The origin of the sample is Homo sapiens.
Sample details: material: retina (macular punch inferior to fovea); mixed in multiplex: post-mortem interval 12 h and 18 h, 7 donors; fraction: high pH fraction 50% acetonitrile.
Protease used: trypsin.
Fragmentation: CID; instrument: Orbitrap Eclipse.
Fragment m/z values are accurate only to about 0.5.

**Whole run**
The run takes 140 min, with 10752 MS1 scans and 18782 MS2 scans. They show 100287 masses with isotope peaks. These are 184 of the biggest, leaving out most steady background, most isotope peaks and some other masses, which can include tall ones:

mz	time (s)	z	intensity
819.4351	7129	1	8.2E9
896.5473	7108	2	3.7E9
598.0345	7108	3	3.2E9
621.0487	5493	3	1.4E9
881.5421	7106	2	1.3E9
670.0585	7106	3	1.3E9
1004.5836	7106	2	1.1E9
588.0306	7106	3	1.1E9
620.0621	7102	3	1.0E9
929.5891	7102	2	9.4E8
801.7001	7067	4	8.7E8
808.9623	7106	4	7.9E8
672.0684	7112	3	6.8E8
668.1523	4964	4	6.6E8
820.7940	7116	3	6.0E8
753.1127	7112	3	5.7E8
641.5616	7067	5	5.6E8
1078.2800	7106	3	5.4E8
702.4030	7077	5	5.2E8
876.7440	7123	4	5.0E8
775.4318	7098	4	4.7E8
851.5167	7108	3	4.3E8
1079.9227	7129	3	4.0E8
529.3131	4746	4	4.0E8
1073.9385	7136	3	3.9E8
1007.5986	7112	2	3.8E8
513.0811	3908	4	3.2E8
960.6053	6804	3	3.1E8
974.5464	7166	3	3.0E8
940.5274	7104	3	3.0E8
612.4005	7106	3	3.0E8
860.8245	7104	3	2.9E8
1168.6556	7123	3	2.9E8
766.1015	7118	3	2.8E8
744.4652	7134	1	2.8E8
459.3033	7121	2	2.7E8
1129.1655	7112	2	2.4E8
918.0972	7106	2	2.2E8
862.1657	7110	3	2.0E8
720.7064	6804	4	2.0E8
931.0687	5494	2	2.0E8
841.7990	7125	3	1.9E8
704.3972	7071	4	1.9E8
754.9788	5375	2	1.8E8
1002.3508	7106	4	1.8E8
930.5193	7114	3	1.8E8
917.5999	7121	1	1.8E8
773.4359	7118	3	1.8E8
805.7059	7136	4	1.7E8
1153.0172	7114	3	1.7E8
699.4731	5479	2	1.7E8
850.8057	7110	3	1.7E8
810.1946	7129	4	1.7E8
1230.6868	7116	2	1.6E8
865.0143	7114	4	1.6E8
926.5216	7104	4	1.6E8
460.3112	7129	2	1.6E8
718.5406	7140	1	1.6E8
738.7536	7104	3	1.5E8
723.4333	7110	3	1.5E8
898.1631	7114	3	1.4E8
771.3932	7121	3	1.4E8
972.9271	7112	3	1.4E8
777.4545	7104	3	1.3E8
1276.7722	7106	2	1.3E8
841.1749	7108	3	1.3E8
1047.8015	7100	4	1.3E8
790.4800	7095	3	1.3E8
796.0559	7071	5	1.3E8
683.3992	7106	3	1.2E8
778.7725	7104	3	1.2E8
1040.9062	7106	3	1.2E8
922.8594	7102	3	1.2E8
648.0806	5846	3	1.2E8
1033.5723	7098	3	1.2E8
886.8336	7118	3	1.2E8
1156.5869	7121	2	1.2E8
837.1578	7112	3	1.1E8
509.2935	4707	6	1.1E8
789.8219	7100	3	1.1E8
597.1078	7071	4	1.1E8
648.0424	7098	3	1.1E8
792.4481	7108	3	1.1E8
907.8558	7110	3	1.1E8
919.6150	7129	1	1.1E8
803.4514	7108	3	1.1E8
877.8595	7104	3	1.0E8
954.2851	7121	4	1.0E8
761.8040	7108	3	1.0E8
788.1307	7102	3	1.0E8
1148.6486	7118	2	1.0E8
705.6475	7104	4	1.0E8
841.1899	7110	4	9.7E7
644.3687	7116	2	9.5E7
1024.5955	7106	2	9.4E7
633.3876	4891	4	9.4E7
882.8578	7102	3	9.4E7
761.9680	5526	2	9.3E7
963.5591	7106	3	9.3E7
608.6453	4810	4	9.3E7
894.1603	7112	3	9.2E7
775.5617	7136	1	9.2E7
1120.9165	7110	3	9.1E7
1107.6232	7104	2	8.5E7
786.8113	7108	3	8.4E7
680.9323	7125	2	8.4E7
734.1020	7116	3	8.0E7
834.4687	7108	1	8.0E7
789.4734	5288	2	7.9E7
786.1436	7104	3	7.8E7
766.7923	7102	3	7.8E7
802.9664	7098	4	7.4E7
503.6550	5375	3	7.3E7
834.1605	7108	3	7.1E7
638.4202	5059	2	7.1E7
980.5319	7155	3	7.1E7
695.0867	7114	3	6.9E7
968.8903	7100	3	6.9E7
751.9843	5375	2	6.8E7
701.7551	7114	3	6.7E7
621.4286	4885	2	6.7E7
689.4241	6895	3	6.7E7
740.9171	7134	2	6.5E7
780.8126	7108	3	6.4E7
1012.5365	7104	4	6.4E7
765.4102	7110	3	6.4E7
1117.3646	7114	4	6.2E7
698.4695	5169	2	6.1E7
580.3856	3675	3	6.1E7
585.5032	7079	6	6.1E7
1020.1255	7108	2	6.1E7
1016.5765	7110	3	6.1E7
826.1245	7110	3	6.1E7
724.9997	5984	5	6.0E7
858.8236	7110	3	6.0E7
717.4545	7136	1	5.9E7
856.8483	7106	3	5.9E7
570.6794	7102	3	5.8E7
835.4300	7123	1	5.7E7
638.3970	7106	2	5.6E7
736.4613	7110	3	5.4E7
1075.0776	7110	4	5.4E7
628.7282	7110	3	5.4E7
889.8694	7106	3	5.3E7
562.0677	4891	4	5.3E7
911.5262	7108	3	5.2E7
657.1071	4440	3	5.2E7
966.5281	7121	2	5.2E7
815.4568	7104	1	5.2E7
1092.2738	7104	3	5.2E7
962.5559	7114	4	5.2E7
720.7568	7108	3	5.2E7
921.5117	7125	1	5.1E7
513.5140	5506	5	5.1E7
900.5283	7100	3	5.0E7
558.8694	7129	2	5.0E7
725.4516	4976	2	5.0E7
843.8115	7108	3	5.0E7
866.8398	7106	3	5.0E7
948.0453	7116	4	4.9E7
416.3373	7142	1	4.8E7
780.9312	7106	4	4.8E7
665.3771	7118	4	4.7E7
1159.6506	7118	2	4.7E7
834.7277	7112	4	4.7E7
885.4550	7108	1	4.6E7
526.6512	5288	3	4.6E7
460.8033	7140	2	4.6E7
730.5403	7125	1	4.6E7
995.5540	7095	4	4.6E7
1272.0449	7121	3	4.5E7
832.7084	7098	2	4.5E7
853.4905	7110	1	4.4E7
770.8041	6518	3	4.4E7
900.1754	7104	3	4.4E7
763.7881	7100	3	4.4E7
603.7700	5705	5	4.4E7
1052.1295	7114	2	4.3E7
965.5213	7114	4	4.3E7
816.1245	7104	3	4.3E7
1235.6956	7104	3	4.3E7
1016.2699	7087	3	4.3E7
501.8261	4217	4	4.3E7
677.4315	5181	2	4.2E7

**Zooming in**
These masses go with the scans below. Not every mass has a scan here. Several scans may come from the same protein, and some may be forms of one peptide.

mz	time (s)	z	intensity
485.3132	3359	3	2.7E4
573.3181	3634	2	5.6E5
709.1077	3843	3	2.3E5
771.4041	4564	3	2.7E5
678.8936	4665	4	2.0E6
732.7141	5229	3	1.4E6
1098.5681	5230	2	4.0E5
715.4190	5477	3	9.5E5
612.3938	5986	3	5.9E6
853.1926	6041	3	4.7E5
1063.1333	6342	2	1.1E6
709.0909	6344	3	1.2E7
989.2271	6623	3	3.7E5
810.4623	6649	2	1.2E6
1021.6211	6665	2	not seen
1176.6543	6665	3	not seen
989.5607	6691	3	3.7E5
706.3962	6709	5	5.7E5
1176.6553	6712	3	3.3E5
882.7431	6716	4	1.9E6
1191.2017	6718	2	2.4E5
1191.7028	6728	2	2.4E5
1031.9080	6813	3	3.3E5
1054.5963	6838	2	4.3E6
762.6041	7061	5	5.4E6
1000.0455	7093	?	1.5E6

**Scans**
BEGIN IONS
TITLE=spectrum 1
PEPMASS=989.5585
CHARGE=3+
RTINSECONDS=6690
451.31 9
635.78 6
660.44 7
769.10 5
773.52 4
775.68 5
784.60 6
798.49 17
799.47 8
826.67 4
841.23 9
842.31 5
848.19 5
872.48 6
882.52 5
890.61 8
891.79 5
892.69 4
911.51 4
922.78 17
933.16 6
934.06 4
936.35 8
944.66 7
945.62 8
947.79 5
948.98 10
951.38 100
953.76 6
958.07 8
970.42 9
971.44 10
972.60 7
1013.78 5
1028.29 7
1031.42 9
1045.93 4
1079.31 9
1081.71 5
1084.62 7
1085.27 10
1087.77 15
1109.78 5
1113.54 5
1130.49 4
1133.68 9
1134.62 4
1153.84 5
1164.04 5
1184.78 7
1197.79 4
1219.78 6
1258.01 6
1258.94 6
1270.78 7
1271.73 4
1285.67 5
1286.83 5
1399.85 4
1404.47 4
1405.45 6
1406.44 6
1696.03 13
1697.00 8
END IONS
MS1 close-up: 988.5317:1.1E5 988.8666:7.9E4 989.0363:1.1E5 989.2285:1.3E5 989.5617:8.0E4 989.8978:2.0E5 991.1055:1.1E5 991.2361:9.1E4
Peptide matches:
1) [+304.2071]-QGGLLVNFHPSILTC[+57.0215]LLPQLTSPR isolated at M+1 (confidence 90%)
Source protein: Cullin-associated NEDD8-dissociated protein 1 (CAND1, Q86VP6)
Peak assignments: 660.44 [b4] | 773.52 [b5] | 784.60 [b12++] | 798.49 [y7] | 799.47 [y7 iso1] | 841.23 [b13++] | 872.48 [b6] | 911.51 [y8] | 971.44 [b15++] | 1028.29 [b16++] | 1084.62 [b17++] | 1133.68 [b8] | 1134.62 [b8 iso1] | 1153.84 [y20++] | 1184.78 [y10] | 1270.78 [b9] | 1271.73 [b9 iso1] | 1285.67 [y11] | 1286.83 [y11 iso1] | 1696.03 [y15] | 1697.00 [y15 iso1]

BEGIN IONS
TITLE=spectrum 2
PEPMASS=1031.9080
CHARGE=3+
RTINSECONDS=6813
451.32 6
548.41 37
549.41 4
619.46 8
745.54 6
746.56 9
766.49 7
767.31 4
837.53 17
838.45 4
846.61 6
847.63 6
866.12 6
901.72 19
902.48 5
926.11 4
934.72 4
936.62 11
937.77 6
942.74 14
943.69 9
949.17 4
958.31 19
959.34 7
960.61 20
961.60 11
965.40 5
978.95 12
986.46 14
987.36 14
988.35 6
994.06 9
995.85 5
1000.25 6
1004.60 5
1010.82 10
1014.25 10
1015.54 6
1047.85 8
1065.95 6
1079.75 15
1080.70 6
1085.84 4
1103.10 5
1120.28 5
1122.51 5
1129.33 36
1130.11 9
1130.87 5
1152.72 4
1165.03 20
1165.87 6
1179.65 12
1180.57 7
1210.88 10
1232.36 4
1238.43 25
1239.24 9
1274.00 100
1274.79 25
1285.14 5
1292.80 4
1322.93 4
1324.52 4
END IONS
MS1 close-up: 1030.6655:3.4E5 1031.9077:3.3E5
Peptide matches:
1) [+304.2071]-LFNHLSAVSESIQALGWVAM[+15.9949]APK[+304.2071] (confidence 99%)
Source protein: Adenylyl cyclase-associated protein 1 (CAP1, Q01518)
Peak assignments: 451.32 [y1] | 548.41 [y2] | 549.41 [y2 iso1] | 619.46 [y3] | 745.54 [b11++] | 746.56 [y11++] | 766.49 [y4] | 767.31 [y4 iso1] | 837.53 [y5] | 838.45 [y5 iso1] | 846.61 [y13++] | 866.12 [b13++] | 901.72 [b14++] | 936.62 [y6] | 937.77 [y6 iso1] | 958.31 [b15++] | 986.46 [b16++] | 1079.75 [b17++] | 1129.33 [b18++] | 1165.03 [b19++] | 1179.65 [y8] | 1180.57 [y8 iso1] | 1238.43 [b20++] | 1274.00 [b21++] | 1292.80 [y9]

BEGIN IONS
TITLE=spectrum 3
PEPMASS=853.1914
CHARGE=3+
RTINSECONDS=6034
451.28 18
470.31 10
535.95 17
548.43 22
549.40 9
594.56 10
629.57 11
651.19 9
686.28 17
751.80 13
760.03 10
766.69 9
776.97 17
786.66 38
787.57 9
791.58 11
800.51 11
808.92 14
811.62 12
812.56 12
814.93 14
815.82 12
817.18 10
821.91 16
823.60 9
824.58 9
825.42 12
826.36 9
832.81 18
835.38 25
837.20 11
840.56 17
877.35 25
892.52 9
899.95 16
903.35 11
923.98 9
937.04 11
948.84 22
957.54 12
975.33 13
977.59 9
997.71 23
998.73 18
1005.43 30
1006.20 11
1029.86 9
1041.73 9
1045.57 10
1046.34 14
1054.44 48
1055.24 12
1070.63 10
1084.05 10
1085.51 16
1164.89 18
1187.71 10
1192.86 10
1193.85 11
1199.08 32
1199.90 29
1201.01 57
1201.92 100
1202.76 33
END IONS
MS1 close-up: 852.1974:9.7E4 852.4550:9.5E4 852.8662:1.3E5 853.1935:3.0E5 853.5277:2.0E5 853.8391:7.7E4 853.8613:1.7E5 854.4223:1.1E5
Peptide matches:
1) [+304.2071]-YFATTSIVLFLNK[+304.2071]K[+304.2071] (confidence 99%)
Source protein: Guanine nucleotide-binding protein G(t) subunit alpha-1 (GNAT1, P11488)
Peak assignments: 451.28 [y1] | 594.56 [b8++] | 629.57 [y5++] | 651.19 [b9++] | 686.28 [b3] | 957.54 [b6-H2O] | 997.71 [y3] | 998.73 [y3 iso1] | 1054.44 [b13++] | 1187.71 [b8]

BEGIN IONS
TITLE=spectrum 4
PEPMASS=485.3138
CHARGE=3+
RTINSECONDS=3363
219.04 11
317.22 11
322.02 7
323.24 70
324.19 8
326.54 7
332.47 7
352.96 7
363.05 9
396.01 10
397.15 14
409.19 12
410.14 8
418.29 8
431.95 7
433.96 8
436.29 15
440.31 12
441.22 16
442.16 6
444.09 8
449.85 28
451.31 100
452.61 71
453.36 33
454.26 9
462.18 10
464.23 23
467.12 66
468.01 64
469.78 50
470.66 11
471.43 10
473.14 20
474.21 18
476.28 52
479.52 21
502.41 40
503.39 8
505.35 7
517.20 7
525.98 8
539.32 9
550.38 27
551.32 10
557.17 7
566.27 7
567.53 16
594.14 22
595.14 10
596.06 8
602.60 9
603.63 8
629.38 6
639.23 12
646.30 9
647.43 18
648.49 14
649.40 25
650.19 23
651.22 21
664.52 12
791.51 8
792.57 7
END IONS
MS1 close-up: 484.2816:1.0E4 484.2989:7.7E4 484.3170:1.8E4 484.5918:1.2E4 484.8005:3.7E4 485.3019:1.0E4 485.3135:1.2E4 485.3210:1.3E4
Peptide matches:
1) [+304.2071]-FPLELVK[+304.2071] (confidence 90%)
Source protein: Amphoterin-induced protein 1 (AMIGO1, Q86WK6)
Peak assignments: 332.47 [y3++] | 397.15 [y4++] | 451.31 [y1] | 479.52 [prec-H2O+++] | 550.38 [y2] | 551.32 [y2 iso1] | 791.51 [b4]

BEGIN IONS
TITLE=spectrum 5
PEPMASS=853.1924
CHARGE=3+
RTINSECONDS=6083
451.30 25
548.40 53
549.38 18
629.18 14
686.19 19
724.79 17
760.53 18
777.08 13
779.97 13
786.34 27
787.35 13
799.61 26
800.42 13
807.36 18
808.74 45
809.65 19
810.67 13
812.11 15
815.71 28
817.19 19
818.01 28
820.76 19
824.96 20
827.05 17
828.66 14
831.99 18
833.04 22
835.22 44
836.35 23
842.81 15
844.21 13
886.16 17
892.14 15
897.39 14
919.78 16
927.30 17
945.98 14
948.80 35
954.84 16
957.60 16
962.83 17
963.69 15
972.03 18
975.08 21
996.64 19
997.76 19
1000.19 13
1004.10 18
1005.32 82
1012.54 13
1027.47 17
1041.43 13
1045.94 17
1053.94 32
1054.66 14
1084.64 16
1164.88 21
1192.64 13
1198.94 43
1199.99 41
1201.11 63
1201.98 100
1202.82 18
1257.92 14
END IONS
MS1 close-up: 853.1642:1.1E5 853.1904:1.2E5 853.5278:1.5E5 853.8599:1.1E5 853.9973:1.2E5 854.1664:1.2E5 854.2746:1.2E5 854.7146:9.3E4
Same precursor as scan 3. The peaks in common include scan 3's b13++, y1 and y3.
Peptide matches:
1) [+304.2071]-YFATTSIVLFLNK[+304.2071]K[+304.2071] (confidence 98%)
Source protein: Guanine nucleotide-binding protein G(t) subunit alpha-1 (GNAT1, P11488)
Peak assignments: 451.30 [y1] | 686.19 [b3 or y6++] | 835.22 [y9++] | 886.16 [y10++] | 972.03 [y12++] | 997.76 [y3] | 1053.94 [b13++] | 1257.92 [y5]

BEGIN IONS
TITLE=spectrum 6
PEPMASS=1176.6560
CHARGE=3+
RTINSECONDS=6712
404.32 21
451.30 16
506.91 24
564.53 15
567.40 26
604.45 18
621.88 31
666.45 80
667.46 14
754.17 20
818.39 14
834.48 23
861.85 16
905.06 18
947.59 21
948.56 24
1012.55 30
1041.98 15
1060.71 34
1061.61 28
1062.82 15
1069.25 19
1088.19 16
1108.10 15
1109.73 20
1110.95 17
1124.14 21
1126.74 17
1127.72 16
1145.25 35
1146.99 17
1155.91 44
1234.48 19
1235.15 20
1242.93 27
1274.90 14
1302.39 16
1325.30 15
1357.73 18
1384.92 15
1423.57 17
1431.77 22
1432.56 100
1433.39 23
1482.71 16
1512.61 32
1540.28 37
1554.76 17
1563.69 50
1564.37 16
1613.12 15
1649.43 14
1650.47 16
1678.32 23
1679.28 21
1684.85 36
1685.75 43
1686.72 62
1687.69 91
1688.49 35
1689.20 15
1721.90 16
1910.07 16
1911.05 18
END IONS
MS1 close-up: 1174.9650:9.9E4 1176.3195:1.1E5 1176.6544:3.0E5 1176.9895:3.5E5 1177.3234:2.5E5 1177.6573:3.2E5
Peptide matches:
1) [+304.2071]-VYVPALIFGQLLTSSNYDDDEK[+304.2071]K[+304.2071] (confidence 99%)
Source protein: DNA topoisomerase 2-beta (TOP2B, Q02880)
Peak assignments: 404.32 [b1] | 451.30 [y1] | 506.91 [y3++] | 564.53 [y4++] | 567.40 [b2] | 604.45 [b8++] | 621.88 [y5++] | 666.45 [b3] | 667.46 [b3 iso1] | 834.48 [b5] | 905.06 [y10++] | 947.59 [b6 or b15++] | 1060.71 [b7] | 1061.61 [b7 iso1] | 1109.73 [y4-H2O] | 1127.72 [y4] | 1234.48 [y16++] | 1357.73 [y6] | 1431.77 [y20++] | 1721.90 [y9] | 1910.07 [y11] | 1911.05 [y11 iso1]

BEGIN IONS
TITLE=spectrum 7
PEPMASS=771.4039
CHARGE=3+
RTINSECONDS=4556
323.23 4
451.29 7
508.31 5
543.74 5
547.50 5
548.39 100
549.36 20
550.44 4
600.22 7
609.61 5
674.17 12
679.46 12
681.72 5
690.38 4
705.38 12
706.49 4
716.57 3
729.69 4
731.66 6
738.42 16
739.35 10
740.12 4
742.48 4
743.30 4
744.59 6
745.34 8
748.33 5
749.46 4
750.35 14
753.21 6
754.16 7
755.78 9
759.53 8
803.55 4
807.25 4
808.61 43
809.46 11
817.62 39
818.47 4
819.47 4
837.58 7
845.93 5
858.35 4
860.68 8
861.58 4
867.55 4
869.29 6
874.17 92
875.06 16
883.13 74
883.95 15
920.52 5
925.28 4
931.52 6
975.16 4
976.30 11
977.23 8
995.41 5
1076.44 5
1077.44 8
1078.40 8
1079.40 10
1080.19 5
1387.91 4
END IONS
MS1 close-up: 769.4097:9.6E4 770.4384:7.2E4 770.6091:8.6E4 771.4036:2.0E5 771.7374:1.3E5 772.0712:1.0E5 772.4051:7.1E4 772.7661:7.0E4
Peptide matches:
1) [+304.2071]-LMHMADTIEEGTMPK[+304.2071] (confidence 99%)
Source protein: Guanine nucleotide-binding protein G(t) subunit alpha-1 (GNAT1, P11488)
Peak assignments: 451.29 [y1] | 548.39 [y2] | 609.61 [b8++] | 674.17 [b9++] | 679.46 [y3] | 738.42 [b10++] | 748.33 [y11++] | 808.61 [b12-H2O++] | 817.62 [b12++ or b4] | 819.47 [y5-H2O] | 837.58 [y5] | 874.17 [b13-H2O++ or y13-NH3++] | 883.13 [b13++] | 931.52 [b14++]

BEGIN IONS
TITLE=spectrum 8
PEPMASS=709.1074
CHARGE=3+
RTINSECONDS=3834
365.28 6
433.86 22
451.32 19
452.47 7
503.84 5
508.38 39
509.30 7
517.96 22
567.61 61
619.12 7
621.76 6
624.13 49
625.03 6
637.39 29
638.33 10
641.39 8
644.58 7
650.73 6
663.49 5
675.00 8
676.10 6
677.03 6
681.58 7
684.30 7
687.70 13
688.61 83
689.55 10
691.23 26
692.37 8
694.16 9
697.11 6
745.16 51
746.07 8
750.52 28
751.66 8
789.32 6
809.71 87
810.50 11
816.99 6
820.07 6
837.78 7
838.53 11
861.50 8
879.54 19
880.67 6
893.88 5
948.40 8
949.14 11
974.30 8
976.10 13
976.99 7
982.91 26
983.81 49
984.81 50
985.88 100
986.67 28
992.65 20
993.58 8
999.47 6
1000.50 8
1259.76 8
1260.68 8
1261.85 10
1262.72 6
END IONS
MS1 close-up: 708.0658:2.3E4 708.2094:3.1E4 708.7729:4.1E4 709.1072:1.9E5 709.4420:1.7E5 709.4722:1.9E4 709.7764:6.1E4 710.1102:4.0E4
Peptide matches:
1) [+304.2071]-K[+304.2071]EPAVLELEGK[+304.2071] (confidence 99%)
Source protein: Adenylyl cyclase-associated protein 1 (CAP1, Q01518)
Peak assignments: 433.86 [b2++] | 451.32 [y1] | 452.47 [y1 iso1] | 508.38 [y2] | 509.30 [y2 iso1] | 517.96 [b4++] | 567.61 [b5++] | 624.13 [b6++] | 637.39 [y3] | 638.33 [y3 iso1] | 688.61 [b7++] | 745.16 [b8++] | 750.52 [y4] | 751.66 [y4 iso1] | 809.71 [b9++] | 861.50 [y5-H2O] | 879.54 [y5] | 880.67 [y5 iso1] | 992.65 [y6] | 993.58 [y6 iso1] | 1259.76 [y9] | 1260.68 [y9 iso1]

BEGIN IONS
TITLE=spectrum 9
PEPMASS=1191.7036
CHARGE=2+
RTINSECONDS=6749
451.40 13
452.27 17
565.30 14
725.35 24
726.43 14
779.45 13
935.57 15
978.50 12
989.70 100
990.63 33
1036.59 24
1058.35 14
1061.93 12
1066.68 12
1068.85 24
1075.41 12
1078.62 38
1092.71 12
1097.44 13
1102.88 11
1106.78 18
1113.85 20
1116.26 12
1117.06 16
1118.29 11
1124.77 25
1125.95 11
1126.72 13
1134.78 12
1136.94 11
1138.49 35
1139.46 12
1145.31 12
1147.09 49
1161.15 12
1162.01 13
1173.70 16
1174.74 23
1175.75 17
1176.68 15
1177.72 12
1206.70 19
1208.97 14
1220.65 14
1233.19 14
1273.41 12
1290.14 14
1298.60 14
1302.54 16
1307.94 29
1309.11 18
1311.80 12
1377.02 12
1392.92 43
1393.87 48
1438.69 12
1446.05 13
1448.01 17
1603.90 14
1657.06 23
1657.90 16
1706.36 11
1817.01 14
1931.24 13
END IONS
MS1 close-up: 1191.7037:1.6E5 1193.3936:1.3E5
Peptide matches:
1) [+304.2071]-FIC[+57.0215]PLTGLWPINTLK[+304.2071] isolated at M+1 (confidence 99%)
Source protein: Beta-2-glycoprotein 1 (APOH, P02749)
Peak assignments: 451.40 [y1] | 452.27 [b1] | 565.30 [b2] | 725.35 [b3] | 726.43 [b3 iso1] | 779.45 [y4] | 935.57 [b5] | 989.70 [y6] | 990.63 [y6 iso1] | 1036.59 [b6] | 1175.75 [y7] | 1176.68 [y7 iso1] | 1206.70 [b8] | 1392.92 [b9] | 1657.06 [y12] | 1657.90 [y12 iso1] | 1817.01 [y13] | 1931.24 [b14]

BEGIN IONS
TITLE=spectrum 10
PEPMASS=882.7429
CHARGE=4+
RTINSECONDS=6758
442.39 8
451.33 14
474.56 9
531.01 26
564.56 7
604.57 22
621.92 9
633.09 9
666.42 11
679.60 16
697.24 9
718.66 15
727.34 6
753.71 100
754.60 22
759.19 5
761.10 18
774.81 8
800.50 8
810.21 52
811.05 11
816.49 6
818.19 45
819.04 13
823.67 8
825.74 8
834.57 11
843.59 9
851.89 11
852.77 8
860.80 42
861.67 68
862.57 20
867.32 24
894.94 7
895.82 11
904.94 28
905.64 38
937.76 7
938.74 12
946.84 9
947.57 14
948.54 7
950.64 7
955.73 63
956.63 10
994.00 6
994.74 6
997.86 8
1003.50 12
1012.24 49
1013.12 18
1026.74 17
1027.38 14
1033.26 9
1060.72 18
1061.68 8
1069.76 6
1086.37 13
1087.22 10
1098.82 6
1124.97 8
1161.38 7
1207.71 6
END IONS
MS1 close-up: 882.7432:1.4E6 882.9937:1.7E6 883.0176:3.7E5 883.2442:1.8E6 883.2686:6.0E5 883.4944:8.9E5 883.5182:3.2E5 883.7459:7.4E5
The same neutral mass as scan 6, in a different charge state. Recurring here: scan 6's b3, b5, b7, y1, y4++, y5++ and y10++.
Peptide matches:
1) [+304.2071]-VYVPALIFGQLLTSSNYDDDEK[+304.2071]K[+304.2071] (confidence 99%)
Source protein: DNA topoisomerase 2-beta (TOP2B, Q02880)
Peak assignments: 442.39 [y2++] | 451.33 [y1] | 564.56 [y4++] | 621.92 [y5++] | 666.42 [b3] | 679.60 [y6++] | 753.71 [b11++] | 761.10 [y7++] | 810.21 [b12++] | 816.49 [b5-H2O] | 818.19 [y8++] | 834.57 [b5] | 860.80 [b13++] | 904.94 [y10++] | 938.74 [b15-H2O++] | 947.57 [b6 or b15++] | 955.73 [y11++] | 994.74 [y3-H2O] | 1012.24 [y12++] | 1060.72 [b7] | 1061.68 [b7 iso1] | 1086.37 [b17++] | 1161.38 [y15++] | 1207.71 [b8]

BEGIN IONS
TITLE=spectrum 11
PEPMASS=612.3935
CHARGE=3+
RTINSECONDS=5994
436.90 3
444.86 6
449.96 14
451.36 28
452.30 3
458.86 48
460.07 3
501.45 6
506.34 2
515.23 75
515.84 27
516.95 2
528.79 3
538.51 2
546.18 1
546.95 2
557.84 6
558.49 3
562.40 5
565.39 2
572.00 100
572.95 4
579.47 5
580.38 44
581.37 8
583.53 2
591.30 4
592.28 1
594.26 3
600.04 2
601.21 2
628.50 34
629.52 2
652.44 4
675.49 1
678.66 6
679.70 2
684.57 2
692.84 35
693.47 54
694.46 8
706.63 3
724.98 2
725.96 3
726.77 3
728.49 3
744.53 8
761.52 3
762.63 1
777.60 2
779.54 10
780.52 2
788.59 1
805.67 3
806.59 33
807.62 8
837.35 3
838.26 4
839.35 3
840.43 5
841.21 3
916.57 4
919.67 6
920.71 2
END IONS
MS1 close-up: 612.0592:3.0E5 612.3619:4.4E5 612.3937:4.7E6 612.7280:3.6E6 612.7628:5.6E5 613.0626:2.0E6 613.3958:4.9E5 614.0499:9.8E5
Peptide matches:
1) [+304.2071]-FLLTHLLLEK[+304.2071] (confidence 99%)
Source protein: Retinol dehydrogenase 11 (RDH11, Q8TC12)
Peak assignments: 449.96 [b5-H2O++] | 451.36 [y1] | 458.86 [b5++] | 515.23 [b6++] | 562.40 [y2-H2O] | 565.39 [b2] | 572.00 [b7++] | 579.47 [y7++] | 580.38 [y2] | 581.37 [y2 iso1] | 628.50 [b8++] | 692.84 [b9++ or y9++] | 693.47 [y3] | 694.46 [y3 iso1] | 761.52 [b4-H2O] | 762.63 [b4-H2O iso1] | 779.54 [b4] | 780.52 [b4 iso1] | 806.59 [y4] | 807.62 [y4 iso1] | 916.57 [b5] | 919.67 [y5] | 920.71 [y5 iso1]

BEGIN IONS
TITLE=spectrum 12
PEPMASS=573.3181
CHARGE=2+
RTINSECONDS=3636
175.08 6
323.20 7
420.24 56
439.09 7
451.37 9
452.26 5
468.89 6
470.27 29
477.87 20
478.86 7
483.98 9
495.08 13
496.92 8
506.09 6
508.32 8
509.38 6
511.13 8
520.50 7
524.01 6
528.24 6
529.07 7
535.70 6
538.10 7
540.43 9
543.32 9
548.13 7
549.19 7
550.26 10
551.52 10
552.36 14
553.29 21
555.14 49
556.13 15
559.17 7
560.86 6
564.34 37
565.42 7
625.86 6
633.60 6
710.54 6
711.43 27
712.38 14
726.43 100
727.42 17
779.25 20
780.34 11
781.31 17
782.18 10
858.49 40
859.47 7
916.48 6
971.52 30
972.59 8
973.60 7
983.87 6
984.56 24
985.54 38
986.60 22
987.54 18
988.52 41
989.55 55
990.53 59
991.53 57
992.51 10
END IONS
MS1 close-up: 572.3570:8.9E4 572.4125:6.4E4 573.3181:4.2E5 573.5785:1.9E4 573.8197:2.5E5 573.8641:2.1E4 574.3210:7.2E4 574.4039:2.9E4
Peptide matches:
1) [+304.2071]-DSGFFLR (confidence 90%)
Source protein: Retinaldehyde-binding protein 1 (RLBP1, P12271)
Peak assignments: 175.08 [y1] | 420.24 [b1] | 711.43 [b4] | 712.38 [b4 iso1] | 726.43 [y6] | 727.42 [y6 iso1] | 858.49 [b5] | 859.47 [b5 iso1] | 971.52 [b6] | 972.59 [b6 iso1]

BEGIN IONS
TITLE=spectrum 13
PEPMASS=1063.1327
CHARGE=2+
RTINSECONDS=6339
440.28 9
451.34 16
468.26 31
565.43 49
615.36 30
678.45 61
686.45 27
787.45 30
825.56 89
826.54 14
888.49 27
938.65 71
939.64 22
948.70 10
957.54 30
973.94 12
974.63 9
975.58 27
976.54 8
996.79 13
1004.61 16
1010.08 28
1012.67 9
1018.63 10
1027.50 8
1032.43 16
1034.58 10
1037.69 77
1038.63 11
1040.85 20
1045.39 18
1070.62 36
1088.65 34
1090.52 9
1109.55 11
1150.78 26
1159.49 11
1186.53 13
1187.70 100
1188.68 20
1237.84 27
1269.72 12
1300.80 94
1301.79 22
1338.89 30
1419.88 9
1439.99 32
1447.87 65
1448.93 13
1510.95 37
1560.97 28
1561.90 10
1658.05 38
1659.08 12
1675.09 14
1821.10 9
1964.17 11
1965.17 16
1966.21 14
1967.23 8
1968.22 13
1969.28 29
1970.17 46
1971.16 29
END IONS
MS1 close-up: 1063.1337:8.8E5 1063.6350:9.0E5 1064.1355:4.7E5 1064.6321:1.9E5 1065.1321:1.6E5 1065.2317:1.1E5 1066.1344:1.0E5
Relative to scan 3, the neutral mass is about 432.30 Da lighter. The peaks in common include scan 3's b3, b8 and y1. Moved by the same mass: that scan's y3 to 565.43 (y2 here).
Peptide matches:
1) [+304.2071]-YFATTSIVLFLNK[+304.2071] (confidence 99%)
Source protein: Guanine nucleotide-binding protein G(t) subunit alpha-1 (GNAT1, P11488)
Peak assignments: 440.28 [a1] | 451.34 [y1] | 468.26 [b1] | 565.43 [y2] | 615.36 [b2] | 678.45 [y3] | 686.45 [b3] | 787.45 [b4] | 825.56 [y4] | 826.54 [y4 iso1] | 888.49 [b5] | 938.65 [y5] | 939.64 [y5 iso1] | 957.54 [b6-H2O] | 975.58 [b6] | 976.54 [b6 iso1] | 1037.69 [y6] | 1038.63 [y6 iso1] | 1070.62 [b7-H2O] | 1088.65 [b7] | 1150.78 [y7] | 1187.70 [b8] | 1188.68 [b8 iso1] | 1237.84 [y8] | 1300.80 [b9] | 1301.79 [b9 iso1] | 1338.89 [y9] | 1419.88 [a10] | 1439.99 [y10] | 1447.87 [b10] | 1448.93 [b10 iso1] | 1510.95 [y11] | 1560.97 [b11] | 1561.90 [b11 iso1] | 1658.05 [y12] | 1659.08 [y12 iso1] | 1675.09 [b12]

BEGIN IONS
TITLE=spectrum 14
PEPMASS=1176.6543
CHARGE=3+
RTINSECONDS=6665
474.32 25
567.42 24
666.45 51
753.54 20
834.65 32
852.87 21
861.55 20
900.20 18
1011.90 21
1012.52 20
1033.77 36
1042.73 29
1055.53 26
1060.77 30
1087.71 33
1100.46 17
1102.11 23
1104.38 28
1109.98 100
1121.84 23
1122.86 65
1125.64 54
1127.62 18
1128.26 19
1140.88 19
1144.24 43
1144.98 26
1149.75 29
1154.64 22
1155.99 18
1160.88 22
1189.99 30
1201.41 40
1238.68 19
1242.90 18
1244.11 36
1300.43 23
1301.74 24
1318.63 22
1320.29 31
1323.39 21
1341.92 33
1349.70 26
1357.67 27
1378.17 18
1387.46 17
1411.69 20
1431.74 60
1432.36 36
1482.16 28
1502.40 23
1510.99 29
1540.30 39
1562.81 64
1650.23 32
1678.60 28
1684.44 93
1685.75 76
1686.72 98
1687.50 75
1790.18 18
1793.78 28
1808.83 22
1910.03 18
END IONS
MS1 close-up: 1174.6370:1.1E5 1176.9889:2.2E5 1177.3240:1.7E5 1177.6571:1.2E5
Same neutral mass as scan 10, in a different charge state, but 2 min earlier. Shared peaks include that scan's b3, b5, b7, b11++ and y12++.
Peptide matches:
1) [+304.2071]-VYVPALIFGQLLTSSNYDDDEK[+304.2071]K[+304.2071] (confidence 99%)
Source protein: DNA topoisomerase 2-beta (TOP2B, Q02880)
Peak assignments: 567.42 [b2] | 666.45 [b3] | 753.54 [b11++] | 834.65 [b5] | 861.55 [y9++ or y17+++] | 1011.90 [y12++] | 1042.73 [b7-H2O or y22+++] | 1060.77 [b7] | 1127.62 [y4] | 1201.41 [b19++] | 1242.90 [y5] | 1323.39 [b21++] | 1357.67 [y6] | 1431.74 [y20++] | 1562.81 [y22++] | 1808.83 [y10] | 1910.03 [y11]

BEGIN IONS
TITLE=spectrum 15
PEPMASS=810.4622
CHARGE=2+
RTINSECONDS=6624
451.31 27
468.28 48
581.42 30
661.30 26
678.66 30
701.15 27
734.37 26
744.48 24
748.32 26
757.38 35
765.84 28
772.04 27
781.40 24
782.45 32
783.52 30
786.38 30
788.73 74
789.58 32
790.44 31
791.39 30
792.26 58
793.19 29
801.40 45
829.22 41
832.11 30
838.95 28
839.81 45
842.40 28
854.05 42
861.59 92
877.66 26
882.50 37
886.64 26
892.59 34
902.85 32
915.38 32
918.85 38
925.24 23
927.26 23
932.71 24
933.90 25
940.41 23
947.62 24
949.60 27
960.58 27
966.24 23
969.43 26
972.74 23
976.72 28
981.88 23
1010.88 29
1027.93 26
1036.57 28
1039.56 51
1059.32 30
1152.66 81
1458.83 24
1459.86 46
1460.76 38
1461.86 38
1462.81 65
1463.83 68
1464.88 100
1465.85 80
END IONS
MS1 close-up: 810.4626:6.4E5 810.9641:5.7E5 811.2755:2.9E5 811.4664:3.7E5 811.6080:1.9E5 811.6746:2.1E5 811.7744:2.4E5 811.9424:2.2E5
Peptide matches:
1) [+304.2071]-YIFTMLSTLAR (confidence 90%)
Source protein: DNA topoisomerase 2-beta (TOP2B, Q02880)
Peak assignments: 468.28 [b1] | 581.42 [b2] | 801.40 [prec-H2O++] | 892.59 [y8] | 960.58 [b5] | 1039.56 [y9] | 1152.66 [y10]

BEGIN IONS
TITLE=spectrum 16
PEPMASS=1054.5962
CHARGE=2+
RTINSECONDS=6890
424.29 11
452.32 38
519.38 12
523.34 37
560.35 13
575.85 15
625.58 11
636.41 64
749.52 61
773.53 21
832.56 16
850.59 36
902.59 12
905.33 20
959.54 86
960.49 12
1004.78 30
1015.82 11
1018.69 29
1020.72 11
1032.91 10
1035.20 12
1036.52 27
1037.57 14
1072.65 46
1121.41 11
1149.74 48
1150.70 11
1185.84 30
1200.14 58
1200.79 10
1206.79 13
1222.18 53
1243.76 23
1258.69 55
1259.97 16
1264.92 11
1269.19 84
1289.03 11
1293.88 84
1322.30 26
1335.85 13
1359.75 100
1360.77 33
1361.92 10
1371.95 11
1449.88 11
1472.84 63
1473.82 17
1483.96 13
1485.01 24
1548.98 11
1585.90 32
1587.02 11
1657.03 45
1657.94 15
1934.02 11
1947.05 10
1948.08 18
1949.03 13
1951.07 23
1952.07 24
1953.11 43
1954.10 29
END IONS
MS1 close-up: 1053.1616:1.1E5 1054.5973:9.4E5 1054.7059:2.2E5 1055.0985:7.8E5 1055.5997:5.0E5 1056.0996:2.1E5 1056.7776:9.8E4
Peptide matches:
1) [+304.2071]-FALITWIGENVSGLQR (confidence 99%)
Source protein: Coactosin-like protein (COTL1, Q14019)
Peak assignments: 424.29 [a1] | 452.32 [b1] | 523.34 [b2] | 560.35 [y5] | 636.41 [b3] | 749.52 [b4] | 773.53 [y7] | 832.56 [b5-H2O] | 850.59 [b5] | 902.59 [y8] | 959.54 [y9] | 960.49 [y9 iso1] | 1018.69 [b6-H2O] | 1036.52 [b6] | 1037.57 [b6 iso1] | 1072.65 [y10] | 1149.74 [b7] | 1150.70 [b7 iso1] | 1206.79 [b8] | 1258.69 [y11] | 1335.85 [b9] | 1359.75 [y12] | 1360.77 [y12 iso1] | 1449.88 [b10] | 1472.84 [y13] | 1473.82 [y13 iso1] | 1548.98 [b11] | 1585.90 [y14] | 1587.02 [y14 iso1] | 1657.03 [y15] | 1657.94 [y15 iso1] | 1934.02 [b15]

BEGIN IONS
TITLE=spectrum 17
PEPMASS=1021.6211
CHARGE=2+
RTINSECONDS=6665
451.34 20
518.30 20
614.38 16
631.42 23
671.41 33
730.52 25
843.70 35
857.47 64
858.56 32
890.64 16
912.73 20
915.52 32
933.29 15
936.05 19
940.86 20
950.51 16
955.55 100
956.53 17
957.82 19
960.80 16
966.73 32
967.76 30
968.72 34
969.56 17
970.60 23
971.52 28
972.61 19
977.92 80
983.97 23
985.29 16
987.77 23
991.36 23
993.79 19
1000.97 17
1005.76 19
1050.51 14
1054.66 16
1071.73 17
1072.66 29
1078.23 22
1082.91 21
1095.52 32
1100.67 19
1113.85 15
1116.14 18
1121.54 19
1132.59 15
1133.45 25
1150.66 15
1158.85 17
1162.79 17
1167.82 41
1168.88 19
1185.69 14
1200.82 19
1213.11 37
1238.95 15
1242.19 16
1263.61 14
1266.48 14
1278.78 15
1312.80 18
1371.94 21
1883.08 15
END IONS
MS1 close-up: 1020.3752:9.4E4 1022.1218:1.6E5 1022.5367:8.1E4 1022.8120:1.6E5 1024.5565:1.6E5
Peptide matches:
1) [+304.2071]-AAALVLQTIWGYK[+304.2071] (confidence 99%)
Source protein: Catenin delta-1 (CTNND1, O60716)
Peak assignments: 451.34 [y1] | 518.30 [b3] | 614.38 [y2] | 631.42 [b4] | 671.41 [y3] | 730.52 [b5] | 843.70 [b6] | 857.47 [y4] | 858.56 [y4 iso1] | 970.60 [y5] | 971.52 [b7] | 972.61 [b7 iso1] | 1054.66 [b8-H2O] | 1071.73 [y6] | 1072.66 [b8] | 1167.82 [b9-H2O] | 1168.88 [b9-H2O iso1] | 1185.69 [b9] | 1312.80 [y8] | 1371.94 [b10]

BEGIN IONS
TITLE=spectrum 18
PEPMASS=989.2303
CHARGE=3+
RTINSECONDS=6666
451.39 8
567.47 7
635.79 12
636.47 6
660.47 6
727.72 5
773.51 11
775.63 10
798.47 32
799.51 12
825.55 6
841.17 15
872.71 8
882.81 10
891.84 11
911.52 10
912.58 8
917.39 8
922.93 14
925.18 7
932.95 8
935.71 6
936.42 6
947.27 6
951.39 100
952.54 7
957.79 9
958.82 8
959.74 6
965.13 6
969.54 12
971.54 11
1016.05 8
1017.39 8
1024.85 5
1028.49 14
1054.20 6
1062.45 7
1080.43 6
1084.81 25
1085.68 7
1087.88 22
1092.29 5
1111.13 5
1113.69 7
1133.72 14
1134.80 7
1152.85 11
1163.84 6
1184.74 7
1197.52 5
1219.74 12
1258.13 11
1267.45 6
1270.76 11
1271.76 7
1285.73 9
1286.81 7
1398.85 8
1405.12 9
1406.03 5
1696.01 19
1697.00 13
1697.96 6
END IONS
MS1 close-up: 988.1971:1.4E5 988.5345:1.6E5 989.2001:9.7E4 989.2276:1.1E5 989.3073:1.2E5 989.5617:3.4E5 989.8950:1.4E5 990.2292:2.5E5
Peptide matches:
1) [+304.2071]-QGGLLVNFHPSILTC[+57.0215]LLPQLTSPR (confidence 99%)
Source protein: Cullin-associated NEDD8-dissociated protein 1 (CAND1, Q86VP6)
Peak assignments: 635.79 [b9++] | 660.47 [b4] | 773.51 [b5] | 775.63 [b12-H2O++] | 798.47 [y7] | 799.51 [y7 iso1] | 841.17 [b13++] | 872.71 [b6] | 882.81 [b14-H2O++] | 891.84 [b14++] | 911.52 [y8] | 969.54 [b7-NH3] | 971.54 [b15++] | 1028.49 [b16++] | 1084.81 [b17++] | 1133.72 [b8] | 1134.80 [b8 iso1] | 1184.74 [y10] | 1267.45 [y23++] | 1270.76 [b9] | 1271.76 [b9 iso1] | 1285.73 [y11] | 1286.81 [y11 iso1] | 1398.85 [y12] | 1696.01 [y15] | 1697.00 [y15 iso1]

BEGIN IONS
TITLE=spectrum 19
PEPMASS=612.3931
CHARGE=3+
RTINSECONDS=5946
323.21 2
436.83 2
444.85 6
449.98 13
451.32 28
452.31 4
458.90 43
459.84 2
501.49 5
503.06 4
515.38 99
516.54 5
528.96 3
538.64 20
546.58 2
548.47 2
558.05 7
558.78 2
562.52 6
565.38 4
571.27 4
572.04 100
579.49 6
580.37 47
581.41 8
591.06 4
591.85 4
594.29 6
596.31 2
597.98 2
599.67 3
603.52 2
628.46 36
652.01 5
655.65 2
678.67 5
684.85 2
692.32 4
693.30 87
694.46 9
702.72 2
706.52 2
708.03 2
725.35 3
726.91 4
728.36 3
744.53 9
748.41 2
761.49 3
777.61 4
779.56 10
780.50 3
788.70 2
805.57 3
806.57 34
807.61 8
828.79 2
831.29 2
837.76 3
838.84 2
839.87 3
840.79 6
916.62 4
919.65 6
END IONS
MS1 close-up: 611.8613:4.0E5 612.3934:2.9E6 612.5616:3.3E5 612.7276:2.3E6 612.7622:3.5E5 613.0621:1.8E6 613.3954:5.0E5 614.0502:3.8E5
Same precursor as scan 11. Recurring here: scan 11's b6++, b7++, b8++, y1, y2, y4, y5 and y7++.
Peptide matches:
1) [+304.2071]-FLLTHLLLEK[+304.2071] (confidence 99%)
Source protein: Retinol dehydrogenase 11 (RDH11, Q8TC12)
Peak assignments: 449.98 [b5-H2O++] | 451.32 [y1] | 458.90 [b5++] | 515.38 [b6++] | 528.96 [y6++] | 565.38 [b2] | 572.04 [b7++] | 579.49 [y7++] | 580.37 [y2] | 581.41 [y2 iso1] | 628.46 [b8++] | 693.30 [b9++ or y3] | 761.49 [b4-H2O] | 779.56 [b4] | 780.50 [b4 iso1] | 806.57 [y4] | 807.61 [y4 iso1] | 916.62 [b5] | 919.65 [y5]

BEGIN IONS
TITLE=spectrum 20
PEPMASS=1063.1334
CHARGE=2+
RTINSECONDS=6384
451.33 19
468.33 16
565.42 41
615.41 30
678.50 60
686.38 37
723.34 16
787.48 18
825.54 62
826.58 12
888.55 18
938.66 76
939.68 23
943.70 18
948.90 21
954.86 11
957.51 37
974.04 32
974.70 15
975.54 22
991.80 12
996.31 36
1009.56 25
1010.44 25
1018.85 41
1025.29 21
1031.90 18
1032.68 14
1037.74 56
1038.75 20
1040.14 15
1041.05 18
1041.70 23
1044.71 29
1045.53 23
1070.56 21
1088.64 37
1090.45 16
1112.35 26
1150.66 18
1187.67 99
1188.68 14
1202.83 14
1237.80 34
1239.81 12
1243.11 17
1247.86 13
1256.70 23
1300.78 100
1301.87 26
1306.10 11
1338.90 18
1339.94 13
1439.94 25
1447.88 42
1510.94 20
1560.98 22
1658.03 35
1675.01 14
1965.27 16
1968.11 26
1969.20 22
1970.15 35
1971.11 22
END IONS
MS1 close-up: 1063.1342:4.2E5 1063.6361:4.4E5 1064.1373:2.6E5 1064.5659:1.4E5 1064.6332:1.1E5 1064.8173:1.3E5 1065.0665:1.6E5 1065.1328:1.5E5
The same precursor as scan 13. The peaks in common include that scan's y5, y6, y7, y8, y9, y10, y11 and y12.
Peptide matches:
1) [+304.2071]-YFATTSIVLFLNK[+304.2071] (confidence 99%)
Source protein: Guanine nucleotide-binding protein G(t) subunit alpha-1 (GNAT1, P11488)
Peak assignments: 451.33 [y1] | 468.33 [b1] | 565.42 [y2] | 615.41 [b2] | 678.50 [y3] | 686.38 [b3] | 787.48 [b4] | 825.54 [y4] | 826.58 [y4 iso1] | 888.55 [b5] | 938.66 [y5] | 939.68 [y5 iso1] | 957.51 [b6-H2O] | 975.54 [b6] | 1037.74 [y6] | 1038.75 [y6 iso1] | 1070.56 [b7-H2O] | 1088.64 [b7] | 1150.66 [y7] | 1187.67 [b8] | 1188.68 [b8 iso1] | 1237.80 [y8] | 1300.78 [b9] | 1301.87 [b9 iso1] | 1338.90 [y9] | 1339.94 [y9 iso1] | 1439.94 [y10] | 1447.88 [b10] | 1510.94 [y11] | 1560.98 [b11] | 1658.03 [y12] | 1675.01 [b12]

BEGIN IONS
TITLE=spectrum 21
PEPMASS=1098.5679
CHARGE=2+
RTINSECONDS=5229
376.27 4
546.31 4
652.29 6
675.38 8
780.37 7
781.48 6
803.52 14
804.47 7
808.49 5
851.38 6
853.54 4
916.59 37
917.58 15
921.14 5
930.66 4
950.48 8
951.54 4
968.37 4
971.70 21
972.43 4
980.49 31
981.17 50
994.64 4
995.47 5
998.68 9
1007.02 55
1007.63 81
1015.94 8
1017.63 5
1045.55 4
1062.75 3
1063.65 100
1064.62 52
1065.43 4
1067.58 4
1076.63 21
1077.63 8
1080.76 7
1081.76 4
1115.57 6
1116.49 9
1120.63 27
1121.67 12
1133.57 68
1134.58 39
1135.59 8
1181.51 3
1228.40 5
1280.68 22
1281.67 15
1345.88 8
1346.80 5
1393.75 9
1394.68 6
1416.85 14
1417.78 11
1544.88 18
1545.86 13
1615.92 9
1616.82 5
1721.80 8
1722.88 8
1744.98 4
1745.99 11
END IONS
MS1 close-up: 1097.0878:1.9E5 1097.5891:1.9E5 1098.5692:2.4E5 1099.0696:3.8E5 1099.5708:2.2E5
Peptide matches:
1) [+304.2071]-AVAEQLFGPQAQAENTAF (confidence 99%)
Source protein: Retinaldehyde-binding protein 1 (RLBP1, P12271)
Peak assignments: 376.27 [b1] | 546.31 [b3] | 652.29 [y6] | 675.38 [b4] | 780.37 [y7] | 803.52 [b5] | 804.47 [b5 iso1] | 851.38 [y8] | 916.59 [b6] | 917.58 [b6 iso1] | 1045.55 [b7-H2O] | 1063.65 [b7] | 1064.62 [b7 iso1] | 1076.63 [y10] | 1077.63 [y10 iso1] | 1115.57 [y11-H2O] | 1116.49 [y11-NH3] | 1120.63 [b8] | 1121.67 [b8 iso1] | 1133.57 [y11] | 1134.58 [y11 iso1] | 1280.68 [y12] | 1281.67 [y12 iso1] | 1345.88 [b10] | 1346.80 [b10 iso1] | 1393.75 [y13] | 1394.68 [y13 iso1] | 1416.85 [b11] | 1417.78 [b11 iso1] | 1544.88 [b12] | 1545.86 [b12 iso1] | 1615.92 [b13] | 1616.82 [b13 iso1] | 1721.80 [y16] | 1722.88 [y16 iso1] | 1744.98 [b14]

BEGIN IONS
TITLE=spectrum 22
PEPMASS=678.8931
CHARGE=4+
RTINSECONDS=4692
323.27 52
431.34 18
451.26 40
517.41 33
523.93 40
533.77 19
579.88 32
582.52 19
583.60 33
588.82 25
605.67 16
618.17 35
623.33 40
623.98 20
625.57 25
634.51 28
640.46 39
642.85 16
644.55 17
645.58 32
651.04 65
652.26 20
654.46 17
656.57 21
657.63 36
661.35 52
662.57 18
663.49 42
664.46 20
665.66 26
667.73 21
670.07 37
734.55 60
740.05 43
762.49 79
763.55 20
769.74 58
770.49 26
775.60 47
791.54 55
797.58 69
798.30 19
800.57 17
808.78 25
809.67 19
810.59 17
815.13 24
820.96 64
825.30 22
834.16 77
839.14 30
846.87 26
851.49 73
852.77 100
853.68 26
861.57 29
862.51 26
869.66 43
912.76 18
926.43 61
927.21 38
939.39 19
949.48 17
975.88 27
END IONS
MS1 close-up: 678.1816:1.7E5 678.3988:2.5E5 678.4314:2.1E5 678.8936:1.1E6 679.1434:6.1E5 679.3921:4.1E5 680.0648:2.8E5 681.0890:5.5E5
Peptide matches: unknown

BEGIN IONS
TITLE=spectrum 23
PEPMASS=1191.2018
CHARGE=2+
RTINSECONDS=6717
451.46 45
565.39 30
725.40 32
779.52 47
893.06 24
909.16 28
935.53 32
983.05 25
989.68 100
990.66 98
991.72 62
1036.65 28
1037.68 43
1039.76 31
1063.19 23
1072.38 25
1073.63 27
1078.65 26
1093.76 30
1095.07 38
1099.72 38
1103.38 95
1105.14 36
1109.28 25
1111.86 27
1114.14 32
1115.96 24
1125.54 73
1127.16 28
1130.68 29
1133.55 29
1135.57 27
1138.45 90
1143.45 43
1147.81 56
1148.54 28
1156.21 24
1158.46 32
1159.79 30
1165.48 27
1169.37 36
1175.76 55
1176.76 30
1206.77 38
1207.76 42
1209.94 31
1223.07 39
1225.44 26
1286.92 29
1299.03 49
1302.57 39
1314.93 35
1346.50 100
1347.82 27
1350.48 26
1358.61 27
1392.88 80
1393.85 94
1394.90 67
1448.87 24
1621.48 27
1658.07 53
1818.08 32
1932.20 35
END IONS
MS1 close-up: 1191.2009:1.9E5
Peptide matches:
1) [+304.2071]-FIC[+57.0215]PLTGLWPINTLK[+304.2071] (confidence 99%)
Source protein: Beta-2-glycoprotein 1 (APOH, P02749)
Peak assignments: 451.46 [y1] | 565.39 [b2] | 725.40 [b3] | 779.52 [y4] | 909.16 [y13++] | 935.53 [b5] | 989.68 [y6] | 1036.65 [b6] | 1093.76 [b7] | 1175.76 [y7] | 1176.76 [y7 iso1] | 1206.77 [b8] | 1392.88 [b9] | 1818.08 [b13]

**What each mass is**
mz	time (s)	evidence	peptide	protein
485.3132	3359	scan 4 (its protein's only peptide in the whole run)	[+304.2071]-FPLELVK[+304.2071]	AMIGO1 (rests on one peptide)
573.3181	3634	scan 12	[+304.2071]-DSGFFLR	RLBP1
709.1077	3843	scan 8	[+304.2071]-K[+304.2071]EPAVLELEGK[+304.2071]	CAP1
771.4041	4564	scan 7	[+304.2071]-LMHMADTIEEGTMPK[+304.2071]	GNAT1
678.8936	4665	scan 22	unassigned	-
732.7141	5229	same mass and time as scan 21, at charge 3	[+304.2071]-AVAEQLFGPQAQAENTAF	RLBP1
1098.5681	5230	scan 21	[+304.2071]-AVAEQLFGPQAQAENTAF	RLBP1
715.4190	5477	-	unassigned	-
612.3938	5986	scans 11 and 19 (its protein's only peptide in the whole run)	[+304.2071]-FLLTHLLLEK[+304.2071]	RDH11 (rests on one peptide)
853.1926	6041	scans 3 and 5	[+304.2071]-YFATTSIVLFLNK[+304.2071]K[+304.2071]	GNAT1
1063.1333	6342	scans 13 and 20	[+304.2071]-YFATTSIVLFLNK[+304.2071]	GNAT1
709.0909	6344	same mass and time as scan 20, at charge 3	[+304.2071]-YFATTSIVLFLNK[+304.2071]	GNAT1
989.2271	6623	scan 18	[+304.2071]-QGGLLVNFHPSILTC[+57.0215]LLPQLTSPR	CAND1
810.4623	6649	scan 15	[+304.2071]-YIFTMLSTLAR	TOP2B
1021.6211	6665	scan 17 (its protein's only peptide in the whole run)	[+304.2071]-AAALVLQTIWGYK[+304.2071]	CTNND1 (rests on one peptide)
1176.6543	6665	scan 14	[+304.2071]-VYVPALIFGQLLTSSNYDDDEK[+304.2071]K[+304.2071]	TOP2B
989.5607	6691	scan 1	[+304.2071]-QGGLLVNFHPSILTC[+57.0215]LLPQLTSPR isolated at M+1	CAND1
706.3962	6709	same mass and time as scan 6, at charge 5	[+304.2071]-VYVPALIFGQLLTSSNYDDDEK[+304.2071]K[+304.2071]	TOP2B
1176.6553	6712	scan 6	[+304.2071]-VYVPALIFGQLLTSSNYDDDEK[+304.2071]K[+304.2071]	TOP2B
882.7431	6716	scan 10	[+304.2071]-VYVPALIFGQLLTSSNYDDDEK[+304.2071]K[+304.2071]	TOP2B
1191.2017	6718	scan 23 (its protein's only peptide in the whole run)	[+304.2071]-FIC[+57.0215]PLTGLWPINTLK[+304.2071]	APOH (rests on one peptide)
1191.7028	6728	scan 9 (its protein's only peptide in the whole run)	[+304.2071]-FIC[+57.0215]PLTGLWPINTLK[+304.2071] isolated at M+1	APOH (rests on one peptide)
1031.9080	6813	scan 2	[+304.2071]-LFNHLSAVSESIQALGWVAM[+15.9949]APK[+304.2071]	CAP1
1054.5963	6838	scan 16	[+304.2071]-FALITWIGENVSGLQR	COTL1
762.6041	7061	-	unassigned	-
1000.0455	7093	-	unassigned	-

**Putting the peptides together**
- Scans 2 and 8: 2 peptides of Adenylyl cyclase-associated protein 1 (CAP1, Q01518). These scans cover residues 127-149 and 317-327 of its 475 residues.
- Scans 3, 5, 7, 13 and 20: 3 peptides of Guanine nucleotide-binding protein G(t) subunit alpha-1 (GNAT1, P11488). These scans cover residues 103-117 and 254-267 of its 350 residues.
- Scans 6, 10, 14 and 15: 2 peptides of DNA topoisomerase 2-beta (TOP2B, Q02880). These scans cover residues 156-178 and 826-836 of its 1626 residues.
- Scans 12 and 21: 2 peptides of Retinaldehyde-binding protein 1 (RLBP1, P12271). These scans cover residues 92-98 and 300-317 of its 317 residues.